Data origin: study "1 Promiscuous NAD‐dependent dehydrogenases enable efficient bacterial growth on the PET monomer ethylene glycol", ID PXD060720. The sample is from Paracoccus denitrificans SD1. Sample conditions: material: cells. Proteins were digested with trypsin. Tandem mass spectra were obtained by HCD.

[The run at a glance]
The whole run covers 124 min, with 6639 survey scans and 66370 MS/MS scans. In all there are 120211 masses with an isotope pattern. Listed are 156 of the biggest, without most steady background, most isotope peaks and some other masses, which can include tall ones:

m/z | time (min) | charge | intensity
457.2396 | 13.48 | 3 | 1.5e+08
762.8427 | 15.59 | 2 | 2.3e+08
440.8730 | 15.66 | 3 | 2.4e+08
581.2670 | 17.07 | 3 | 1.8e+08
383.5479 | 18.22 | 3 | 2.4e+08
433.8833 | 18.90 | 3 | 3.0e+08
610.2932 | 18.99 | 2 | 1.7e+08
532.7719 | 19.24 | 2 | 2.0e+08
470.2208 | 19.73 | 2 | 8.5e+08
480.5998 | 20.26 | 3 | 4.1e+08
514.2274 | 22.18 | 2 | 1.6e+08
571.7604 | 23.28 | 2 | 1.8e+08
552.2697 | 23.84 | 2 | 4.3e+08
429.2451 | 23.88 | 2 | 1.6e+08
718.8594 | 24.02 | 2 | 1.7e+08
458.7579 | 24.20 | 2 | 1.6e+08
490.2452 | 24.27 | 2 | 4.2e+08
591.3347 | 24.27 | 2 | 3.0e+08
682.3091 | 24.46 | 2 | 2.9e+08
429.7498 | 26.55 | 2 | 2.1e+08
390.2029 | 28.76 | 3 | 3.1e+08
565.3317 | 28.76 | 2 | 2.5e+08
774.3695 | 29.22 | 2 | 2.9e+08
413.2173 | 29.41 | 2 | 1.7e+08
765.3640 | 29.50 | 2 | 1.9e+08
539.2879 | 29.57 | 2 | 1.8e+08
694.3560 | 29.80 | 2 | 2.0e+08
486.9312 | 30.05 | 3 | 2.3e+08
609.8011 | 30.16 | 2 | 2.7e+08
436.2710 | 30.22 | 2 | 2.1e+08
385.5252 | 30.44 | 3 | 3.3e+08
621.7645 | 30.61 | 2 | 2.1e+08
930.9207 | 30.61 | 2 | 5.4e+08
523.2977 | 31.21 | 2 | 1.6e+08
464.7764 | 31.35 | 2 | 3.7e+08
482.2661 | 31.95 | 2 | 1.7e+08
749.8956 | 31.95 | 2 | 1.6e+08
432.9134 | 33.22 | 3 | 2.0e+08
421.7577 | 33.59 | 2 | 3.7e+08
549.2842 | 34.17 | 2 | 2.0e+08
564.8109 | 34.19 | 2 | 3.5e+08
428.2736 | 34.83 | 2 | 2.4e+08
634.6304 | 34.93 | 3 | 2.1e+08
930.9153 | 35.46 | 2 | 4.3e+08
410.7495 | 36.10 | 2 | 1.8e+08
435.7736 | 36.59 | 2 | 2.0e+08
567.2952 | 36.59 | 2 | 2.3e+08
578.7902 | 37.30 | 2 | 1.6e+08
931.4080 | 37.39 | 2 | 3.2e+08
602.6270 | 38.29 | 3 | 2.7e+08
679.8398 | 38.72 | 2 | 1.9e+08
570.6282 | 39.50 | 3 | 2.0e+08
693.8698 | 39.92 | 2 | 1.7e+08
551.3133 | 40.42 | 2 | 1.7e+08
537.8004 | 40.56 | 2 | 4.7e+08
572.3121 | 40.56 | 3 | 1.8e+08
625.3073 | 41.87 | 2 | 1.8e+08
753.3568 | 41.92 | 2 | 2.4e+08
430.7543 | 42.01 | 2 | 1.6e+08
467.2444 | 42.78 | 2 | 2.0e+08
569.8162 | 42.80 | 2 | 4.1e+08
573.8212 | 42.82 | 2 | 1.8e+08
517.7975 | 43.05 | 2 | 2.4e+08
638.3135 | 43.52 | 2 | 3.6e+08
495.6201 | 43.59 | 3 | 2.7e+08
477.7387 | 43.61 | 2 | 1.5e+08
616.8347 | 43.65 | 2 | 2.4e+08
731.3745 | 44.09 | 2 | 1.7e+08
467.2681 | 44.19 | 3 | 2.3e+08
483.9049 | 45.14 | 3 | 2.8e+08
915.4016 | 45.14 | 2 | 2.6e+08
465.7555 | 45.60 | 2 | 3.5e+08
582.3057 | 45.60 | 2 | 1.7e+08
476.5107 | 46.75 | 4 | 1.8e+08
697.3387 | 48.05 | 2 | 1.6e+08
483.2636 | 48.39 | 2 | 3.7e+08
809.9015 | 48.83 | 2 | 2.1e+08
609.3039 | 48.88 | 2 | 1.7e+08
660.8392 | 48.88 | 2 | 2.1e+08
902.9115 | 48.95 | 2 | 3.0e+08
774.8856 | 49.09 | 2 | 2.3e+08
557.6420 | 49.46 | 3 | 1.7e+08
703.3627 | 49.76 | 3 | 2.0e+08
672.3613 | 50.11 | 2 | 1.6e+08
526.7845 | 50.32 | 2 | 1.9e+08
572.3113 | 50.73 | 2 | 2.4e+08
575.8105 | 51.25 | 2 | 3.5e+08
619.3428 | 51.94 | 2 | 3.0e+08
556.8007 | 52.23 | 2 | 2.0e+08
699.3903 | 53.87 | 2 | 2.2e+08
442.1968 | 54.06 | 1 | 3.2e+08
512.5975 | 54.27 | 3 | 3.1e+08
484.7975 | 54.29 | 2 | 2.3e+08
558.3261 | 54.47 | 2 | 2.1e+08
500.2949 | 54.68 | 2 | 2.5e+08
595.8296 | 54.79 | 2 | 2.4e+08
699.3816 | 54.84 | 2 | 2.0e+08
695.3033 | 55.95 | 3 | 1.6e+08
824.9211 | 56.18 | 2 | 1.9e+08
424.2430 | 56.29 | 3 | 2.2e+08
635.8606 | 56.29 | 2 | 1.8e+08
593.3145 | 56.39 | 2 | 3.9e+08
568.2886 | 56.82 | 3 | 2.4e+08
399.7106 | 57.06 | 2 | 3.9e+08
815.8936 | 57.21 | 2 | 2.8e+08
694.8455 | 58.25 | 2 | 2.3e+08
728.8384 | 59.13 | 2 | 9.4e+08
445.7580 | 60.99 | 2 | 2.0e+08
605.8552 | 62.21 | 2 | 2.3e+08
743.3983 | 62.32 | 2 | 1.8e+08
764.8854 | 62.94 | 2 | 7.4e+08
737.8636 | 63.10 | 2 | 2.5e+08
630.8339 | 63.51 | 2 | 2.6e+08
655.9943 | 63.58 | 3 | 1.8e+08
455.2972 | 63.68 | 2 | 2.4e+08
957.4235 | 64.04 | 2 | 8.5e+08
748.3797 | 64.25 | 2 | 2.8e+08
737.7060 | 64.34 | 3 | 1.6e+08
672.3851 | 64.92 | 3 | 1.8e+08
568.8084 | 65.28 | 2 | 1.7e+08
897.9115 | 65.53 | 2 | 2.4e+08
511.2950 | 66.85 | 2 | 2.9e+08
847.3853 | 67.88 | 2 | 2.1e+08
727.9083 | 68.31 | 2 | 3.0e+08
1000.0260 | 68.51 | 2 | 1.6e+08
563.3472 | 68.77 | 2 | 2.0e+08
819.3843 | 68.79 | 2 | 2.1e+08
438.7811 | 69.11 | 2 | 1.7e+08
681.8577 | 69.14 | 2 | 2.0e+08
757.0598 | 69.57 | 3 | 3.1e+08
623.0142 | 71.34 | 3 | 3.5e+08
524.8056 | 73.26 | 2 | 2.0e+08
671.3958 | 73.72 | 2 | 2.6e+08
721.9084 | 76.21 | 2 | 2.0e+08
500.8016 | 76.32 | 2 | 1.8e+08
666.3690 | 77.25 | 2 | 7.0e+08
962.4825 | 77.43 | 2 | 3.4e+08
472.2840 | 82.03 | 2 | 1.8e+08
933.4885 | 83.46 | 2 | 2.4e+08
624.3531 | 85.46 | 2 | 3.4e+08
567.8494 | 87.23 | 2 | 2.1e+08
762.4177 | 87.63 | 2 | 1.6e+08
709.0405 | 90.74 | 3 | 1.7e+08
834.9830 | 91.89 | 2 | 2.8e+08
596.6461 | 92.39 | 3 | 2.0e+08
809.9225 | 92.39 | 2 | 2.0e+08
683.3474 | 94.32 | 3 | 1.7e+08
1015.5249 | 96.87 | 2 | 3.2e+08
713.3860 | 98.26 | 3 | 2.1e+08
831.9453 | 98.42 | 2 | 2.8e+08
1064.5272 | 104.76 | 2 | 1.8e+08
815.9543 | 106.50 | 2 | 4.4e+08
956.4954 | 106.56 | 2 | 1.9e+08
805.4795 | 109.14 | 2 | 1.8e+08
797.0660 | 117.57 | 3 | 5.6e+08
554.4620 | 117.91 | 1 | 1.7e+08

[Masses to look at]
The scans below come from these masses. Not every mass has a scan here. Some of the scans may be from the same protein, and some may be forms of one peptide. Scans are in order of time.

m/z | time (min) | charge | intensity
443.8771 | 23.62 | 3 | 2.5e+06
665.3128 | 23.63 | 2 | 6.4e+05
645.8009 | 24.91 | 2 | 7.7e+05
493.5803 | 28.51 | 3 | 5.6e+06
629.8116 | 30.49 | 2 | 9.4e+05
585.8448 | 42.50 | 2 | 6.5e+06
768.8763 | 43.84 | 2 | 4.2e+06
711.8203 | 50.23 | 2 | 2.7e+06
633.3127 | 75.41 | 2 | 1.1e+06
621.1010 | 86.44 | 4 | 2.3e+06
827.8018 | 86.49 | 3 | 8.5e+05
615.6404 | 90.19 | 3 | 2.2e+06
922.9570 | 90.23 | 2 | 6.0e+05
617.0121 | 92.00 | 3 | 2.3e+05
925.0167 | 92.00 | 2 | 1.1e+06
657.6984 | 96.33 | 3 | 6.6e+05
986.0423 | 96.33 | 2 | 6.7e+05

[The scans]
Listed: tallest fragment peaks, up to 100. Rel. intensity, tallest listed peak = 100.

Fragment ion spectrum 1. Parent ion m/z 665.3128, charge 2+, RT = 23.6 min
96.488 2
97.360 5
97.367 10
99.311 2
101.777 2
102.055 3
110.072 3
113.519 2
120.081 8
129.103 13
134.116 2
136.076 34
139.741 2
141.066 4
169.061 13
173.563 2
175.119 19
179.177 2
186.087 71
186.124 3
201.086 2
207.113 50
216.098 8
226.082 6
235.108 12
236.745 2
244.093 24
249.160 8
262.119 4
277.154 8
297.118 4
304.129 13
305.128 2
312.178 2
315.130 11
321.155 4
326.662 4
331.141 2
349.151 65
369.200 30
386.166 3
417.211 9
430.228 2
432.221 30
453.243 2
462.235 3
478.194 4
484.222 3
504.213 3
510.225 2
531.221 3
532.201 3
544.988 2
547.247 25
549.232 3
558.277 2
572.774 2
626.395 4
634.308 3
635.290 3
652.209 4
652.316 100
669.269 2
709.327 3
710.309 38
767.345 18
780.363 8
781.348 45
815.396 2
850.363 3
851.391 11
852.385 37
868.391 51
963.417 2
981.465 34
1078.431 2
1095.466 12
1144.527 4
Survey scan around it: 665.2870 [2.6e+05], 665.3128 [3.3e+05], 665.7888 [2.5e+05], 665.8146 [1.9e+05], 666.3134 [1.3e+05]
Leading candidate: ANYLTDPADGHR [confident]
Peak annotations: y6 (652.316), b2 (186.087), b3 (349.151), y8 (868.391), imm(Y) (136.076), y3 (369.200), int ADG (244.093), y1 (175.119), y7 (767.345), b2-NH3 (169.061), int YL (277.154), int YL-CO (249.160), a3 (321.155), y6 2+ (326.662), imm(H) (110.072), y6-H2O (634.308), y6-NH3 (635.290), b4 (462.235), y4 (484.222), y2 (312.178), b3-H2O (331.141), y10 2+ (572.774)
Another precursor seems to contribute: SFNEAAYNGAER/2 at m/z 664.80, with b2 (235.108), y4 (432.221), b4 (478.194), b5 (549.232), y6 (709.327), y7 (780.363)

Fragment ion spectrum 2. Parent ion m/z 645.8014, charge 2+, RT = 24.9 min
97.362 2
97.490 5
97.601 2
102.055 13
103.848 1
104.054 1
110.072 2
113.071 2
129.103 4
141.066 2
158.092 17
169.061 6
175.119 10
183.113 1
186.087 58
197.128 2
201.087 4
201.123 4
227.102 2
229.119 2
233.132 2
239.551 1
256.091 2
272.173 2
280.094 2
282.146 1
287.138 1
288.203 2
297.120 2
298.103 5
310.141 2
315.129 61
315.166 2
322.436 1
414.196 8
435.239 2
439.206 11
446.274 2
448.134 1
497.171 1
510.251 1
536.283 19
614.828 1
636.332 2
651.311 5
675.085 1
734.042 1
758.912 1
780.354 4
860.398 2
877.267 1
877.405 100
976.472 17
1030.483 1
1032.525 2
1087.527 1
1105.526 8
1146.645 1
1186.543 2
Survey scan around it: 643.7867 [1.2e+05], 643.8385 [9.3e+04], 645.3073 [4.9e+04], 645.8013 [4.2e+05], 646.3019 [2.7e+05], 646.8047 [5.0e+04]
Leading candidate: NAEVPEDTPYR [confident]
Peak annotations: y7 (877.405), b3 (315.129), b2 (186.087), y4 (536.283), y8 (976.472), a2 (158.092), imm(E) (102.055), y7 2+ (439.206), y1 (175.119), y9 (1105.526), b4 (414.196), b2-NH3 (169.061), b3-NH3 (298.103), y5 (651.311), y6 (780.354), int EV-CO (201.123), int AE (201.087), int PE (227.102), y3 (435.239), b3-H2O (297.120), int VP (197.128), int EV (229.119), a3 (287.138)

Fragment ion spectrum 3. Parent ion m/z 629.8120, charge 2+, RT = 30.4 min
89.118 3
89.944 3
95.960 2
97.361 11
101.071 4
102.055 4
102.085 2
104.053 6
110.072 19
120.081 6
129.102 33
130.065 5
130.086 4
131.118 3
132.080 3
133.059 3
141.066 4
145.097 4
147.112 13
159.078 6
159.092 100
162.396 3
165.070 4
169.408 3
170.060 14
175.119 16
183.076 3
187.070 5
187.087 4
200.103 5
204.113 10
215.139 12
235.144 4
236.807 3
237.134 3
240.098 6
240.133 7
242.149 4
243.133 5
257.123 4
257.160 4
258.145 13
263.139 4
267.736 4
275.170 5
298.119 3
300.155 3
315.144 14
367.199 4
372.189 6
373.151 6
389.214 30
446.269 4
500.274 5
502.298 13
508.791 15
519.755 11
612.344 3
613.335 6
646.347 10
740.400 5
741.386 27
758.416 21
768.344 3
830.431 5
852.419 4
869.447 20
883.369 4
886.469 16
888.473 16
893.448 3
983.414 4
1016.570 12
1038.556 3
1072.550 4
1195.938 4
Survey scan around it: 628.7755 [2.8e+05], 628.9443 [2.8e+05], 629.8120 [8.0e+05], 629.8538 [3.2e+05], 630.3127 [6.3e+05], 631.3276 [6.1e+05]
Leading candidate: ADWQQQLNQK [confident]
Peak annotations: imm(W) (159.092), y1-H2O (129.102), y3 (389.214), y6-NH3 (741.386), y6 (758.416), y7-NH3 (869.447), y7 (886.469), int WQ (315.144), y1 (147.112), y4 (502.298), y2-NH3 (258.145), y5-NH3 (613.335), a2 (159.078), y3-NH3 (372.189), b3 (373.151), y2 (275.170), b2 (187.070), imm(Q) (101.071), y2-H2O (257.160), int QQ (257.123), y8 (1072.550), y1-NH3 (130.086), int QL (242.149)

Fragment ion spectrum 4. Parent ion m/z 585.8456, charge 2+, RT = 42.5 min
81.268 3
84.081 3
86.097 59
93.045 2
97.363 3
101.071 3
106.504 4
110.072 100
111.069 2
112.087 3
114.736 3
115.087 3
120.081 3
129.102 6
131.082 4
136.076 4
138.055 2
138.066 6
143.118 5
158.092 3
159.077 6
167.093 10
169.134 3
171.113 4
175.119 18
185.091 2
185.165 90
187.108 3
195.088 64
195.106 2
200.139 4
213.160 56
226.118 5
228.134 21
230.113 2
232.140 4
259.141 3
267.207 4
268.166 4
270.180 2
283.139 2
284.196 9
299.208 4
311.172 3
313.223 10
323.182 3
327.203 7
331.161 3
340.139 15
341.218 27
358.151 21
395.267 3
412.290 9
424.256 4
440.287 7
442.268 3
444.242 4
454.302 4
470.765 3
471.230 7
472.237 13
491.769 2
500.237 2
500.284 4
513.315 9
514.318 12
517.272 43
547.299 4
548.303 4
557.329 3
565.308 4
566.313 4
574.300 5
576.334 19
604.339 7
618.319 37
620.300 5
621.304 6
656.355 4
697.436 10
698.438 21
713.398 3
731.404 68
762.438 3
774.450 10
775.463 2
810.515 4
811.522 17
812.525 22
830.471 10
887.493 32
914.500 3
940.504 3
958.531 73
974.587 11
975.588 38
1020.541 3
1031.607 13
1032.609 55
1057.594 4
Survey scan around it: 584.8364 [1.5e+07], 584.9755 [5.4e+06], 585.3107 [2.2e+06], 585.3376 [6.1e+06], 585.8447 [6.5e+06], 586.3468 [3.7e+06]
Leading candidate: LVAGVLTPSTGR [confident]
Peak annotations: a2 (185.165), y10 (958.531), y7 (731.404), imm(L/I) (86.097), b2 (213.160), y5 (517.272), y6 (618.319), y9 (887.493), b4 (341.218), int VAG (228.134), y1 (175.119), y8 (830.471), a4 (313.223), a5 (412.290), b3 (284.196), b5 (440.287), int VAGV (327.203), int TG (159.077), int VA-CO (143.118), int VA (171.113), y2 (232.140), int TG-CO (131.082), y11 (1057.594), y1-NH3 (158.092), y7-H2O (713.398), y10-H2O 2+ (470.765), imm(R-NH3) (112.087), int PS (185.091), int GVL (270.180)
Another precursor seems to contribute: HGYLLAPAVAR/2 at m/z 584.33, with b2 (195.088), b3 (358.151), y5 (513.315), y7 (697.436), y8 (810.515)

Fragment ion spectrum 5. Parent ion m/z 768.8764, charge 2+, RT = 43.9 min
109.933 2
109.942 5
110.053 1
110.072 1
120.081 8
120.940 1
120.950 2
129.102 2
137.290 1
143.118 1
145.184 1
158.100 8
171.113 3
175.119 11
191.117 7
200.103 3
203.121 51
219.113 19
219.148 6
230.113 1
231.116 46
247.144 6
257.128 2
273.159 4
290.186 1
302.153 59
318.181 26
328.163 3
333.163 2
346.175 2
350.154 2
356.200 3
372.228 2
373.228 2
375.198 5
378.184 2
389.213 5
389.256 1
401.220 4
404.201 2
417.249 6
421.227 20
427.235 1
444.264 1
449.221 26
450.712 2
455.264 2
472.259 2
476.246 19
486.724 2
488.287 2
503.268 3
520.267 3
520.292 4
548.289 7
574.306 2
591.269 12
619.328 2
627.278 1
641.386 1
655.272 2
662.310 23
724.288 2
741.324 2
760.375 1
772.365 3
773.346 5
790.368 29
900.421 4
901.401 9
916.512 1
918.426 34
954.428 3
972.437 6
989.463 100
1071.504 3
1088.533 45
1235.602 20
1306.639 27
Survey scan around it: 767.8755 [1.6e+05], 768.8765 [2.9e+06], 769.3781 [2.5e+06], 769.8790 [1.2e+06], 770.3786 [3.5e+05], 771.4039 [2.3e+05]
Leading candidate: MVAFVAQQADTAER [confident]
Peak annotations: y9 (989.463), b3 (302.153), a2 (203.121), b2 (231.116), y10 (1088.533), y8 (918.426), y7 (790.368), y12 (1306.639), int VAF (318.181), b4 (449.221), y6 (662.310), y11 (1235.602), a4 (421.227), int AF (219.113), y4 (476.246), y5 (591.269), y1 (175.119), y8-NH3 (901.401), imm(F) (120.081), int AF-CO (191.117), b5 (548.289), int FV-CO (219.148), y9-NH3 (972.437), int VAFV (417.249), int FV (247.144), y7-NH3 (773.346), y3 (375.198), y8-H2O (900.421), a5 (520.292), y10-NH3 (1071.504), int VA (171.113), int AQQ (328.163), int AQ (200.103), y7-H2O (772.365), y8-H2O 2+ (450.712), b6 (619.328), y9-NH3 2+ (486.724), int VA-CO (143.118)

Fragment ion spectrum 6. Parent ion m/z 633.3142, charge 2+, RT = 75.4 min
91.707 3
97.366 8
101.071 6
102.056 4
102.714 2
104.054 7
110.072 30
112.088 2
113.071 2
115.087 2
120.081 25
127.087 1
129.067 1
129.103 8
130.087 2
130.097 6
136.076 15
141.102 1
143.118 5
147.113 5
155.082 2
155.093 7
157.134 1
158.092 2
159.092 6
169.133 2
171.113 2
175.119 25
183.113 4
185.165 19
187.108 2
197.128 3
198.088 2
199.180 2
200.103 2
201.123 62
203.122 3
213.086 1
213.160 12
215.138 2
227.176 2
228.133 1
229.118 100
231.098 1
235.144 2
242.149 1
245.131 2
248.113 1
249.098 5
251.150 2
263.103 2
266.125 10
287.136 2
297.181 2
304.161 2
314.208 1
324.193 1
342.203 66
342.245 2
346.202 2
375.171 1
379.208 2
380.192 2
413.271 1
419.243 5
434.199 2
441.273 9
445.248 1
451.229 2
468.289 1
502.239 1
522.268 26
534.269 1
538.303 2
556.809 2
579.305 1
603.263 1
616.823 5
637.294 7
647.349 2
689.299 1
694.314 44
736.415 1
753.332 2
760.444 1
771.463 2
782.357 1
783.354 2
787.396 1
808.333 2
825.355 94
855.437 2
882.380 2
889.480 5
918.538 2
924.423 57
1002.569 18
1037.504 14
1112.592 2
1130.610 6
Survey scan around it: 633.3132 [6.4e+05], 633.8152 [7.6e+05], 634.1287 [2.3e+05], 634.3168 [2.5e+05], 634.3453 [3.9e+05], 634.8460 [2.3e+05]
Leading candidate: DLLVMGDAFER [confident]
Peak annotations: b2 (229.118), y7 (825.355), b3 (342.203), a2 (201.123), y8 (924.423), y6 (694.314), y4 (522.268), y1 (175.119), imm(F) (120.081), int LV-CO (185.165), y9 (1037.504), int LV (213.160), b4 (441.273), imm(M) (104.054), y5 (637.294), imm(E) (102.056), int LL-CO (199.180), y2-NH3 (287.136), y7-NH3 (808.333), int LL (227.176), imm(R-NH3) (112.088), y1-NH3 (158.092), y2 (304.161), y3-NH3 (434.199), y3 (451.229), b3-H2O (324.193), a3 (314.208)

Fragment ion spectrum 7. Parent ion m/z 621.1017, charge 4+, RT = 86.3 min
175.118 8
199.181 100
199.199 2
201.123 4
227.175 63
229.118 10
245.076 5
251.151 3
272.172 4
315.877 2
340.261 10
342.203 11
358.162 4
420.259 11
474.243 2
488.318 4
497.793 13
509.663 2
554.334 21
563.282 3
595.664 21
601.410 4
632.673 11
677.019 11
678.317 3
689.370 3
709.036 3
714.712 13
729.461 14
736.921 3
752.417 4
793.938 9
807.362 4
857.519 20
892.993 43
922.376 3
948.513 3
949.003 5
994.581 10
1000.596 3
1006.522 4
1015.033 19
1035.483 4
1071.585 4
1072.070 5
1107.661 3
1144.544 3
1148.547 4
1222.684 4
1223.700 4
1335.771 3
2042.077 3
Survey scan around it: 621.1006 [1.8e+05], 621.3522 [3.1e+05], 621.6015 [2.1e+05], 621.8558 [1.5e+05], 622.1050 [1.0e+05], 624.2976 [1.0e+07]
Leading candidate: ILLLDEPTNHLDIHQQLSILR [confident]
Peak annotations: a2 (199.181), b2 (227.175), y15 2+ (892.993), y9 2+ (554.334), y15 3+ (595.664), y7 (857.519), y17 2+ (1015.033), y6 (729.461), y8 2+ (497.793), y18 3+ (714.712), int LLD (342.203), y7-H2O 2+ (420.259), y17 3+ (677.019), b3 (340.261), int LD (229.118), y8 (994.581), y13 2+ (793.938), y1 (175.118), y16-NH3 2+ (949.003), int DE (245.076), y19 3+ (752.417), y17-NH3 2+ (1006.522), int LS (201.123), y10 (1222.684), int LDE (358.162), y4 (488.318), y5 (601.410), y11 (1335.771), y16-H2O 2+ (948.513), y12 2+ (736.921), int PTNHLD (678.317), int HL (251.151), y9 (1107.661)

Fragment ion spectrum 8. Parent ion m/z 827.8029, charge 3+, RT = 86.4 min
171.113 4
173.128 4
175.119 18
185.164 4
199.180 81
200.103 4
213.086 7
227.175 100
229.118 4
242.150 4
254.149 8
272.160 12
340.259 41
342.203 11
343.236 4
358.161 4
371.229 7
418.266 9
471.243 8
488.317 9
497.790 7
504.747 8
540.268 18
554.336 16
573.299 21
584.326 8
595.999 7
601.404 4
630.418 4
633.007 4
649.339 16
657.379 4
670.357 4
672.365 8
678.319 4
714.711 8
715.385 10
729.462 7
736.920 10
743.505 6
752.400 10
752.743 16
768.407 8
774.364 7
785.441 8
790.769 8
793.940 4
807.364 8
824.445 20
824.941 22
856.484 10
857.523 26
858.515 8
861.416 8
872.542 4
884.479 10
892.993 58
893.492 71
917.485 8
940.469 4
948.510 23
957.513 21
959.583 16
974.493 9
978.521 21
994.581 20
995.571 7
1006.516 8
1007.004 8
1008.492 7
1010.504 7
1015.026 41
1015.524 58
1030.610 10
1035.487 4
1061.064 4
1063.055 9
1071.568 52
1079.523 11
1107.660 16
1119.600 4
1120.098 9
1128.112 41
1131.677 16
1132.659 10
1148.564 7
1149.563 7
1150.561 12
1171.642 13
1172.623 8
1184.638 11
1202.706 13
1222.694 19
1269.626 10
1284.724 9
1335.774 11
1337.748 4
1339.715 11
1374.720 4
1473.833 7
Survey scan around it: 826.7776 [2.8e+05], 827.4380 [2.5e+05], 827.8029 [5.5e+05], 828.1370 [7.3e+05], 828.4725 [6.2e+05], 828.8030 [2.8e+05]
The same neutral mass as scan 7, at another charge and at about the same time. Shared peaks include scan 7's y9 2+, y10, y11, y12 2+, y13 2+, y15 2+, y17 2+ and y18 3+.
Leading candidate: ILLLDEPTNHLDIHQQLSILR [fairly confident]
Peak annotations: b2 (227.175), a2 (199.180), y15 2+ M+1 (893.492), y15 2+ (892.993), y17 2+ M+1 (1015.524), y18 2+ (1071.568), y17 2+ (1015.026), b3 (340.259), y19 2+ (1128.112), y7 (857.523), y16-H2O 2+ (948.510), y16 2+ (957.513), y8 (994.581), y10 (1222.694), y1 (175.119), y9 (1107.660), y9 2+ (554.336), int LLD (342.203), y11 (1335.774), y15-NH3 2+ (884.479), y12 2+ (736.920), y18-NH3 2+ (1063.055), y19-NH3 2+ M+1 (1120.098), y4 (488.317), int LLDE (471.243), y17-NH3 2+ (1006.516), y18 3+ (714.711), y8 2+ (497.790), y6 (729.462), b12 (1374.720), int LD (229.118), y19-NH3 2+ (1119.600), y13 2+ (793.940), int QL (242.150), int PTNHLD (678.319), int LDE (358.161), y5 (601.404)

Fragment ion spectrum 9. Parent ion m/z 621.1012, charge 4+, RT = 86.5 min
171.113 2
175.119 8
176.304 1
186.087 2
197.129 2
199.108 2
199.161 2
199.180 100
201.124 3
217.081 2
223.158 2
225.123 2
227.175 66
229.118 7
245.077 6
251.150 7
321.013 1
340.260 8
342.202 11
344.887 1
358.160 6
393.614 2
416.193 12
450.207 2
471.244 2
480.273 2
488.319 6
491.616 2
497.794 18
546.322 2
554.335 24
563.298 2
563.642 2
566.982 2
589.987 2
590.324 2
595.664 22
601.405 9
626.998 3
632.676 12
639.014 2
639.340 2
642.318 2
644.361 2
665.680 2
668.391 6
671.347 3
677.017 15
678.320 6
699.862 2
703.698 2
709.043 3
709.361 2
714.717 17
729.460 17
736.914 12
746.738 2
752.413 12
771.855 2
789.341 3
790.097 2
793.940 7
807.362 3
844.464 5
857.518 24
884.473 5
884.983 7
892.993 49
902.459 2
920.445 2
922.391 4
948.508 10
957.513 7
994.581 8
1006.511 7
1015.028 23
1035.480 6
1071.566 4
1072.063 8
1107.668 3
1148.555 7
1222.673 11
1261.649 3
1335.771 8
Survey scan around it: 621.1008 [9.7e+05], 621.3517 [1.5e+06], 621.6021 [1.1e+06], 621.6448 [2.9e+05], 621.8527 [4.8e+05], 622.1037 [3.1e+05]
The same precursor as scan 7 and at about the same time. Recurring here: scan 7's y12 2+, y13 2+, y15 2+, y15 3+, y17 2+, y17 3+, y18 3+ and y19 3+.
Leading candidate: ILLLDEPTNHLDIHQQLSILR [confident]
Peak annotations: a2 (199.180), b2 (227.175), y15 2+ (892.993), y9 2+ (554.335), y7 (857.518), y17 2+ (1015.028), y15 3+ (595.664), y8 2+ (497.794), y6 (729.460), y18 3+ (714.717), y17 3+ (677.017), y12 2+ (736.914), y19 3+ (752.413), int LLD (342.202), y16-H2O 2+ (948.508), y5 (601.405), b3 (340.260), y8 (994.581), y18 2+ M+1 (1072.063), y1 (175.119), y11 (1335.771), y16 2+ (957.513), int HL (251.150), int LD (229.118), y13 2+ (793.940), y17-NH3 2+ (1006.511), y15-NH3 2+ M+1 (884.983), int PTNHLD (678.320), y11 2+ (668.391), y4 (488.319), int DE (245.077), int LDE (358.160), y14 2+ (844.464), y15-NH3 2+ (884.473), y18 2+ (1071.566), y9 (1107.668), int LS (201.124), int PTNH (450.207), y20 3+ (790.097), y12 3+ (491.616), int LLDE (471.244), int DE-CO (217.081), int PT (199.108), int PTNHL (563.298), int PT-CO (171.113)

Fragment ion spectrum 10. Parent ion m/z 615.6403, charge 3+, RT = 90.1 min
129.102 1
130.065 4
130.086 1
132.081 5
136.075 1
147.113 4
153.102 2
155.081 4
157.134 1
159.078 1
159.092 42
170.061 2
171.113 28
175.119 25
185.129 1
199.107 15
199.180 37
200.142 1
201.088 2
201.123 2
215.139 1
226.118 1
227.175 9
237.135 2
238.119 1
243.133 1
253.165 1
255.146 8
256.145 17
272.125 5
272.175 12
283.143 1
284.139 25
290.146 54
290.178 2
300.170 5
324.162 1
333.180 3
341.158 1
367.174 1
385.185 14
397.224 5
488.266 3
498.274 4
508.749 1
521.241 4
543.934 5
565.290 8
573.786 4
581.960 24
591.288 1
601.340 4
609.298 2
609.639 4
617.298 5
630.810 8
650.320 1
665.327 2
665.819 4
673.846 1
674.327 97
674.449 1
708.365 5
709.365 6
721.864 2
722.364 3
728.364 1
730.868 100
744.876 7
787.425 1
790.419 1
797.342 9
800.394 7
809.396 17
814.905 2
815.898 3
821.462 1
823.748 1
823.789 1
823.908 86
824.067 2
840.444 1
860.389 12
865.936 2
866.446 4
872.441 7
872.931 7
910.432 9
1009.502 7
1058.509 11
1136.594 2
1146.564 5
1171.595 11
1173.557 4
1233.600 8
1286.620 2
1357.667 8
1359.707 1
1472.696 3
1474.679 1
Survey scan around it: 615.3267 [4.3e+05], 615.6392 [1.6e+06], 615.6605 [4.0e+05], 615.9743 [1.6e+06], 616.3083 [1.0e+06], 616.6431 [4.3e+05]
Leading candidate: TPWLSMLRPFGPGDDR [confident]
Peak annotations: y13 2+ (730.868), y12 2+ (674.327), y14 2+ (823.908), y2 (290.146), imm(W) (159.092), a2 (171.113), y1 (175.119), int PW (284.139), y15 3+ (581.960), int PW-CO (256.145), b2 (199.107), b3 (385.185), y8 (860.389), int WL-CO (272.175), y10 2+ (565.290), y11 2+ (630.810), y15 2+ (872.441), int PWL (397.224), int WL (300.170), int GP (155.081), b4 (498.274), precursor-H2O 3+ (609.639), y12-NH3 2+ (665.819), int SMLR (488.266), int LS (201.123), y14-H2O 2+ (814.905), y13-H2O 2+ (721.864), y12-H2O 2+ (665.327), b3-H2O (367.174), y9 2+ (508.749)
Another precursor seems to contribute: LIEAALSHVIFEGMGEK/3 at m/z 615.32, with y1 (147.113), b2 (227.175), y5 (521.241), y8 (910.432), y9 (1009.502), y10 (1146.564), y11 (1233.600)

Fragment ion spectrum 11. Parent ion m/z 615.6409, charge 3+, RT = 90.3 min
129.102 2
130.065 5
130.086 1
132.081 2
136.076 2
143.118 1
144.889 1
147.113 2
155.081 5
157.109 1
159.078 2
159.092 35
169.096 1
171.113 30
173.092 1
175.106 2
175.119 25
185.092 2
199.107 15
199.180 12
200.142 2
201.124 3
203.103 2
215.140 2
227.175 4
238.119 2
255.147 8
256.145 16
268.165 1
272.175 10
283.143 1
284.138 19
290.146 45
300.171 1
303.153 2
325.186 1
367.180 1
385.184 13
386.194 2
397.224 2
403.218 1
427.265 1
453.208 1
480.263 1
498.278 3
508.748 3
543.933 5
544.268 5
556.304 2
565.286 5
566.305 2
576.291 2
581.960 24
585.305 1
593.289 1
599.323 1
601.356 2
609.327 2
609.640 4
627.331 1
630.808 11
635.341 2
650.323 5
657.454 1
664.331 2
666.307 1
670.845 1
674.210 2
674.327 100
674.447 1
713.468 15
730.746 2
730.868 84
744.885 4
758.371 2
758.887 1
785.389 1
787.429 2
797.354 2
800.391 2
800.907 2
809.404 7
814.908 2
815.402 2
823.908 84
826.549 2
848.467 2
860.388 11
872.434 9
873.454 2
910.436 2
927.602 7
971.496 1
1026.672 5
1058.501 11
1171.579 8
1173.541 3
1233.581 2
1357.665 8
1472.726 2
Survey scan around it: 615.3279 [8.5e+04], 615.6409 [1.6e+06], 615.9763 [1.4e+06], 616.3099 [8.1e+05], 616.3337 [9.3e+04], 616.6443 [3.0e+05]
Same precursor as scan 10 and at about the same time. The peaks in common include that scan's y9 2+, y10 2+, y11 2+, y12 2+, y13 2+, y14 2+, y15 2+ and y15 3+.
Leading candidate: TPWLSMLRPFGPGDDR [confident]
Peak annotations: y12 2+ (674.327), y14 2+ (823.908), y13 2+ (730.868), y2 (290.146), imm(W) (159.092), a2 (171.113), y1 (175.119), y15 3+ (581.960), int PW (284.138), int PW-CO (256.145), b2 (199.107), b3 (385.184), y11 2+ (630.808), y8 (860.388), int WL-CO (272.175), y15 2+ (872.434), y10 2+ (565.286), int GP (155.081), precursor-H2O 3+ (609.640), int LS (201.124), y9 2+ (508.748), int PWL (397.224), y14-NH3 2+ (815.402), y14-H2O 2+ (814.908), y1-H2O (157.109), b3-H2O (367.180), b4-H2O (480.263), int WL (300.171), b5 (585.305)

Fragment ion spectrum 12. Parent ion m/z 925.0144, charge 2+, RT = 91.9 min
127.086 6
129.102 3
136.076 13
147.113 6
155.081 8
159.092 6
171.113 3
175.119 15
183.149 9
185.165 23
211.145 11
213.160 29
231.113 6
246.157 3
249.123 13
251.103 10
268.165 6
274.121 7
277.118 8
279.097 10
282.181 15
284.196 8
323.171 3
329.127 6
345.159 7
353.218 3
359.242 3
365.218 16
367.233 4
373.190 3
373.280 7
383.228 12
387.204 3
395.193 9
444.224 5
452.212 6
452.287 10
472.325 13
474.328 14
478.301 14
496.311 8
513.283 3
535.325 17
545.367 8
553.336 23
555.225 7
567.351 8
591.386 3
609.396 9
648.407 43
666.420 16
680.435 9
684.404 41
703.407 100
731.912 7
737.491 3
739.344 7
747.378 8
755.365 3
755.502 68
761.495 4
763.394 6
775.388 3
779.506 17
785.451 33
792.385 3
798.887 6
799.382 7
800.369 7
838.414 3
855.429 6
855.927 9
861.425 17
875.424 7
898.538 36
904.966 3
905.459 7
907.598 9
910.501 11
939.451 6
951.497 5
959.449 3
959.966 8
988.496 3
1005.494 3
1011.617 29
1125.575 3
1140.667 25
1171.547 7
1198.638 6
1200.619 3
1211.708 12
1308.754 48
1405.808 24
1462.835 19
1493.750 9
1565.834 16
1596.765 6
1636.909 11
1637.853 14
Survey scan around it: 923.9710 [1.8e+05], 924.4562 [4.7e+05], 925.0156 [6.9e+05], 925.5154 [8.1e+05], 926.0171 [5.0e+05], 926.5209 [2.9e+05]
Leading candidate: LVACGPPAEILTPDLIAR [fairly confident]
Peak annotations: y13 2+ (703.407), y12 (1308.754), y6 (684.404), y8 (898.538), y7 (785.451), b2 (213.160), y9 (1011.617), y10 (1140.667), y13 (1405.808), a2 (185.165), y14 (1462.835), y15 (1565.834), y1 (175.119), y4 (472.325), y11 (1211.708), int PPAE (395.193), int GP (155.081), b3 (284.196), int VAC (274.121), y14 2+ (731.912), int ACGP (329.127), int GP-CO (127.086), b10 (951.497), b5 (444.224), y3 (359.242), y2 (246.157), int VA (171.113), b9 (838.414), int GPPA (323.171), b4 (387.204)

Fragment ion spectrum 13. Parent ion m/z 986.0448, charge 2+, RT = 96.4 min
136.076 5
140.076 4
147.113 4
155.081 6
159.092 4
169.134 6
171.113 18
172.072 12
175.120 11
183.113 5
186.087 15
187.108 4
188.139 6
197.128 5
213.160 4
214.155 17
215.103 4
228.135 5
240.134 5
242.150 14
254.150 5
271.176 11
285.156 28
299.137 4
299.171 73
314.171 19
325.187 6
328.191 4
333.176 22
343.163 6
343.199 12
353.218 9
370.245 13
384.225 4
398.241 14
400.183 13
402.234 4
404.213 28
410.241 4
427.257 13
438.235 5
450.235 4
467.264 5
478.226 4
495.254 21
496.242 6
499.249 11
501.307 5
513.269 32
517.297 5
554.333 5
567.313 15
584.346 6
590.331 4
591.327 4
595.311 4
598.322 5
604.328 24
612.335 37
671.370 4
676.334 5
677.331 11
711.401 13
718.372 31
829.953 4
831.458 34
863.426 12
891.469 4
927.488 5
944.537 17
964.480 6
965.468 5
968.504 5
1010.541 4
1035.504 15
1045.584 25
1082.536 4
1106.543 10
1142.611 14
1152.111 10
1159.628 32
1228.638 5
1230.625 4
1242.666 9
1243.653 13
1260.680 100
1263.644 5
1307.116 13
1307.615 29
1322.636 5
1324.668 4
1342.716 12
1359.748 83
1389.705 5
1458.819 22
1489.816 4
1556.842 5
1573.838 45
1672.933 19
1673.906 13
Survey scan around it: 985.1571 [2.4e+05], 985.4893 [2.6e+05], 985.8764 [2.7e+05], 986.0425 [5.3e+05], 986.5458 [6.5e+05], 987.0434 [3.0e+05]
Leading candidate: LGQVDVVTNTLLNSIAGEK [confident]
Peak annotations: y12 (1260.680), y13 (1359.748), b3 (299.171), y15 (1573.838), b6 (612.335), y8 (831.458), y11 (1159.628), b5 (513.269), y7 (718.372), int GQV (285.156), y4 (404.213), y10 (1045.584), y6 (604.328), y14 (1458.819), y3 (333.176), b5-H2O (495.254), int VDV (314.171), b2 (171.113), y9 (944.537), int GQ (186.087), y11-NH3 (1142.611), b4 (398.241), int IAG (242.150), y12-NH3 (1243.653), b7 (711.401), a4 (370.245), int GQVD (400.183), y13-NH3 (1342.716), a3 (271.176), y12-H2O (1242.666), int QVD (343.163), b5-NH3 (496.242), y5 (517.297), int QV (228.135), y1 (147.113), int VD (215.103), b6-NH3 (595.311), int VD-CO (187.108), y13-H2O 2+ (671.370)

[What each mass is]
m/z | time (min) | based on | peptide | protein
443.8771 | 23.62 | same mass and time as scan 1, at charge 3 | ANYLTDPADGHR | ABC transporter related protein (A1B6C1)
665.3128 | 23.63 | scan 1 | ANYLTDPADGHR | ABC transporter related protein (A1B6C1)
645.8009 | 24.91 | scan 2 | NAEVPEDTPYR | Extracellular solute-binding protein, family 1 (A1BBV9)
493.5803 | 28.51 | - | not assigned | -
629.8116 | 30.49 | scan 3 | ADWQQQLNQK | Extracellular solute-binding protein, family 1 (A1BBV9)
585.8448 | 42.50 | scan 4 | LVAGVLTPSTGR | ABC transporter related protein (A1B6C1)
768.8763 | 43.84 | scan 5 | MVAFVAQQADTAER | ABC transporter related protein (A1B6C1)
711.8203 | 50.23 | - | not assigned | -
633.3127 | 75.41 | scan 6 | DLLVMGDAFER | Extracellular solute-binding protein, family 1 (A1BBV9)
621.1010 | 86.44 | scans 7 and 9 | ILLLDEPTNHLDIHQQLSILR | ABC transporter related protein (A1B6C1)
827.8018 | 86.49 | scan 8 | ILLLDEPTNHLDIHQQLSILR | ABC transporter related protein (A1B6C1)
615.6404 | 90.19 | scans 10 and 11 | TPWLSMLRPFGPGDDR | ABC transporter related protein (A1B6C1)
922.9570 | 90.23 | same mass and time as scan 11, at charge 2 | TPWLSMLRPFGPGDDR | ABC transporter related protein (A1B6C1)
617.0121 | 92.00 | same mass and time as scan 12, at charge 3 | LVACGPPAEILTPDLIAR | ABC transporter related protein (A1B6C1)
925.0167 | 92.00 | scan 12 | LVACGPPAEILTPDLIAR | ABC transporter related protein (A1B6C1)
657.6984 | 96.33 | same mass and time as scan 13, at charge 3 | LGQVDVVTNTLLNSIAGEK | Extracellular solute-binding protein, family 1 (A1BBV9)
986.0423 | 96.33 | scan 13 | LGQVDVVTNTLLNSIAGEK | Extracellular solute-binding protein, family 1 (A1BBV9)

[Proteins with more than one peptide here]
- Scans 1, 4, 5, 7, 8, 9, 10, 11 and 12: 6 peptides of ABC transporter related protein (Pden_2982, A1B6C1). These scans cover residues 46-57, 76-89, 101-116, 158-178, 211-228 and 234-245 of its 254 residues.
- Scans 2, 3, 6 and 13: 4 peptides of Extracellular solute-binding protein, family 1 (Pden_4943, A1BBV9). These scans cover residues 71-89, 293-314 and 328-337 of its 340 residues.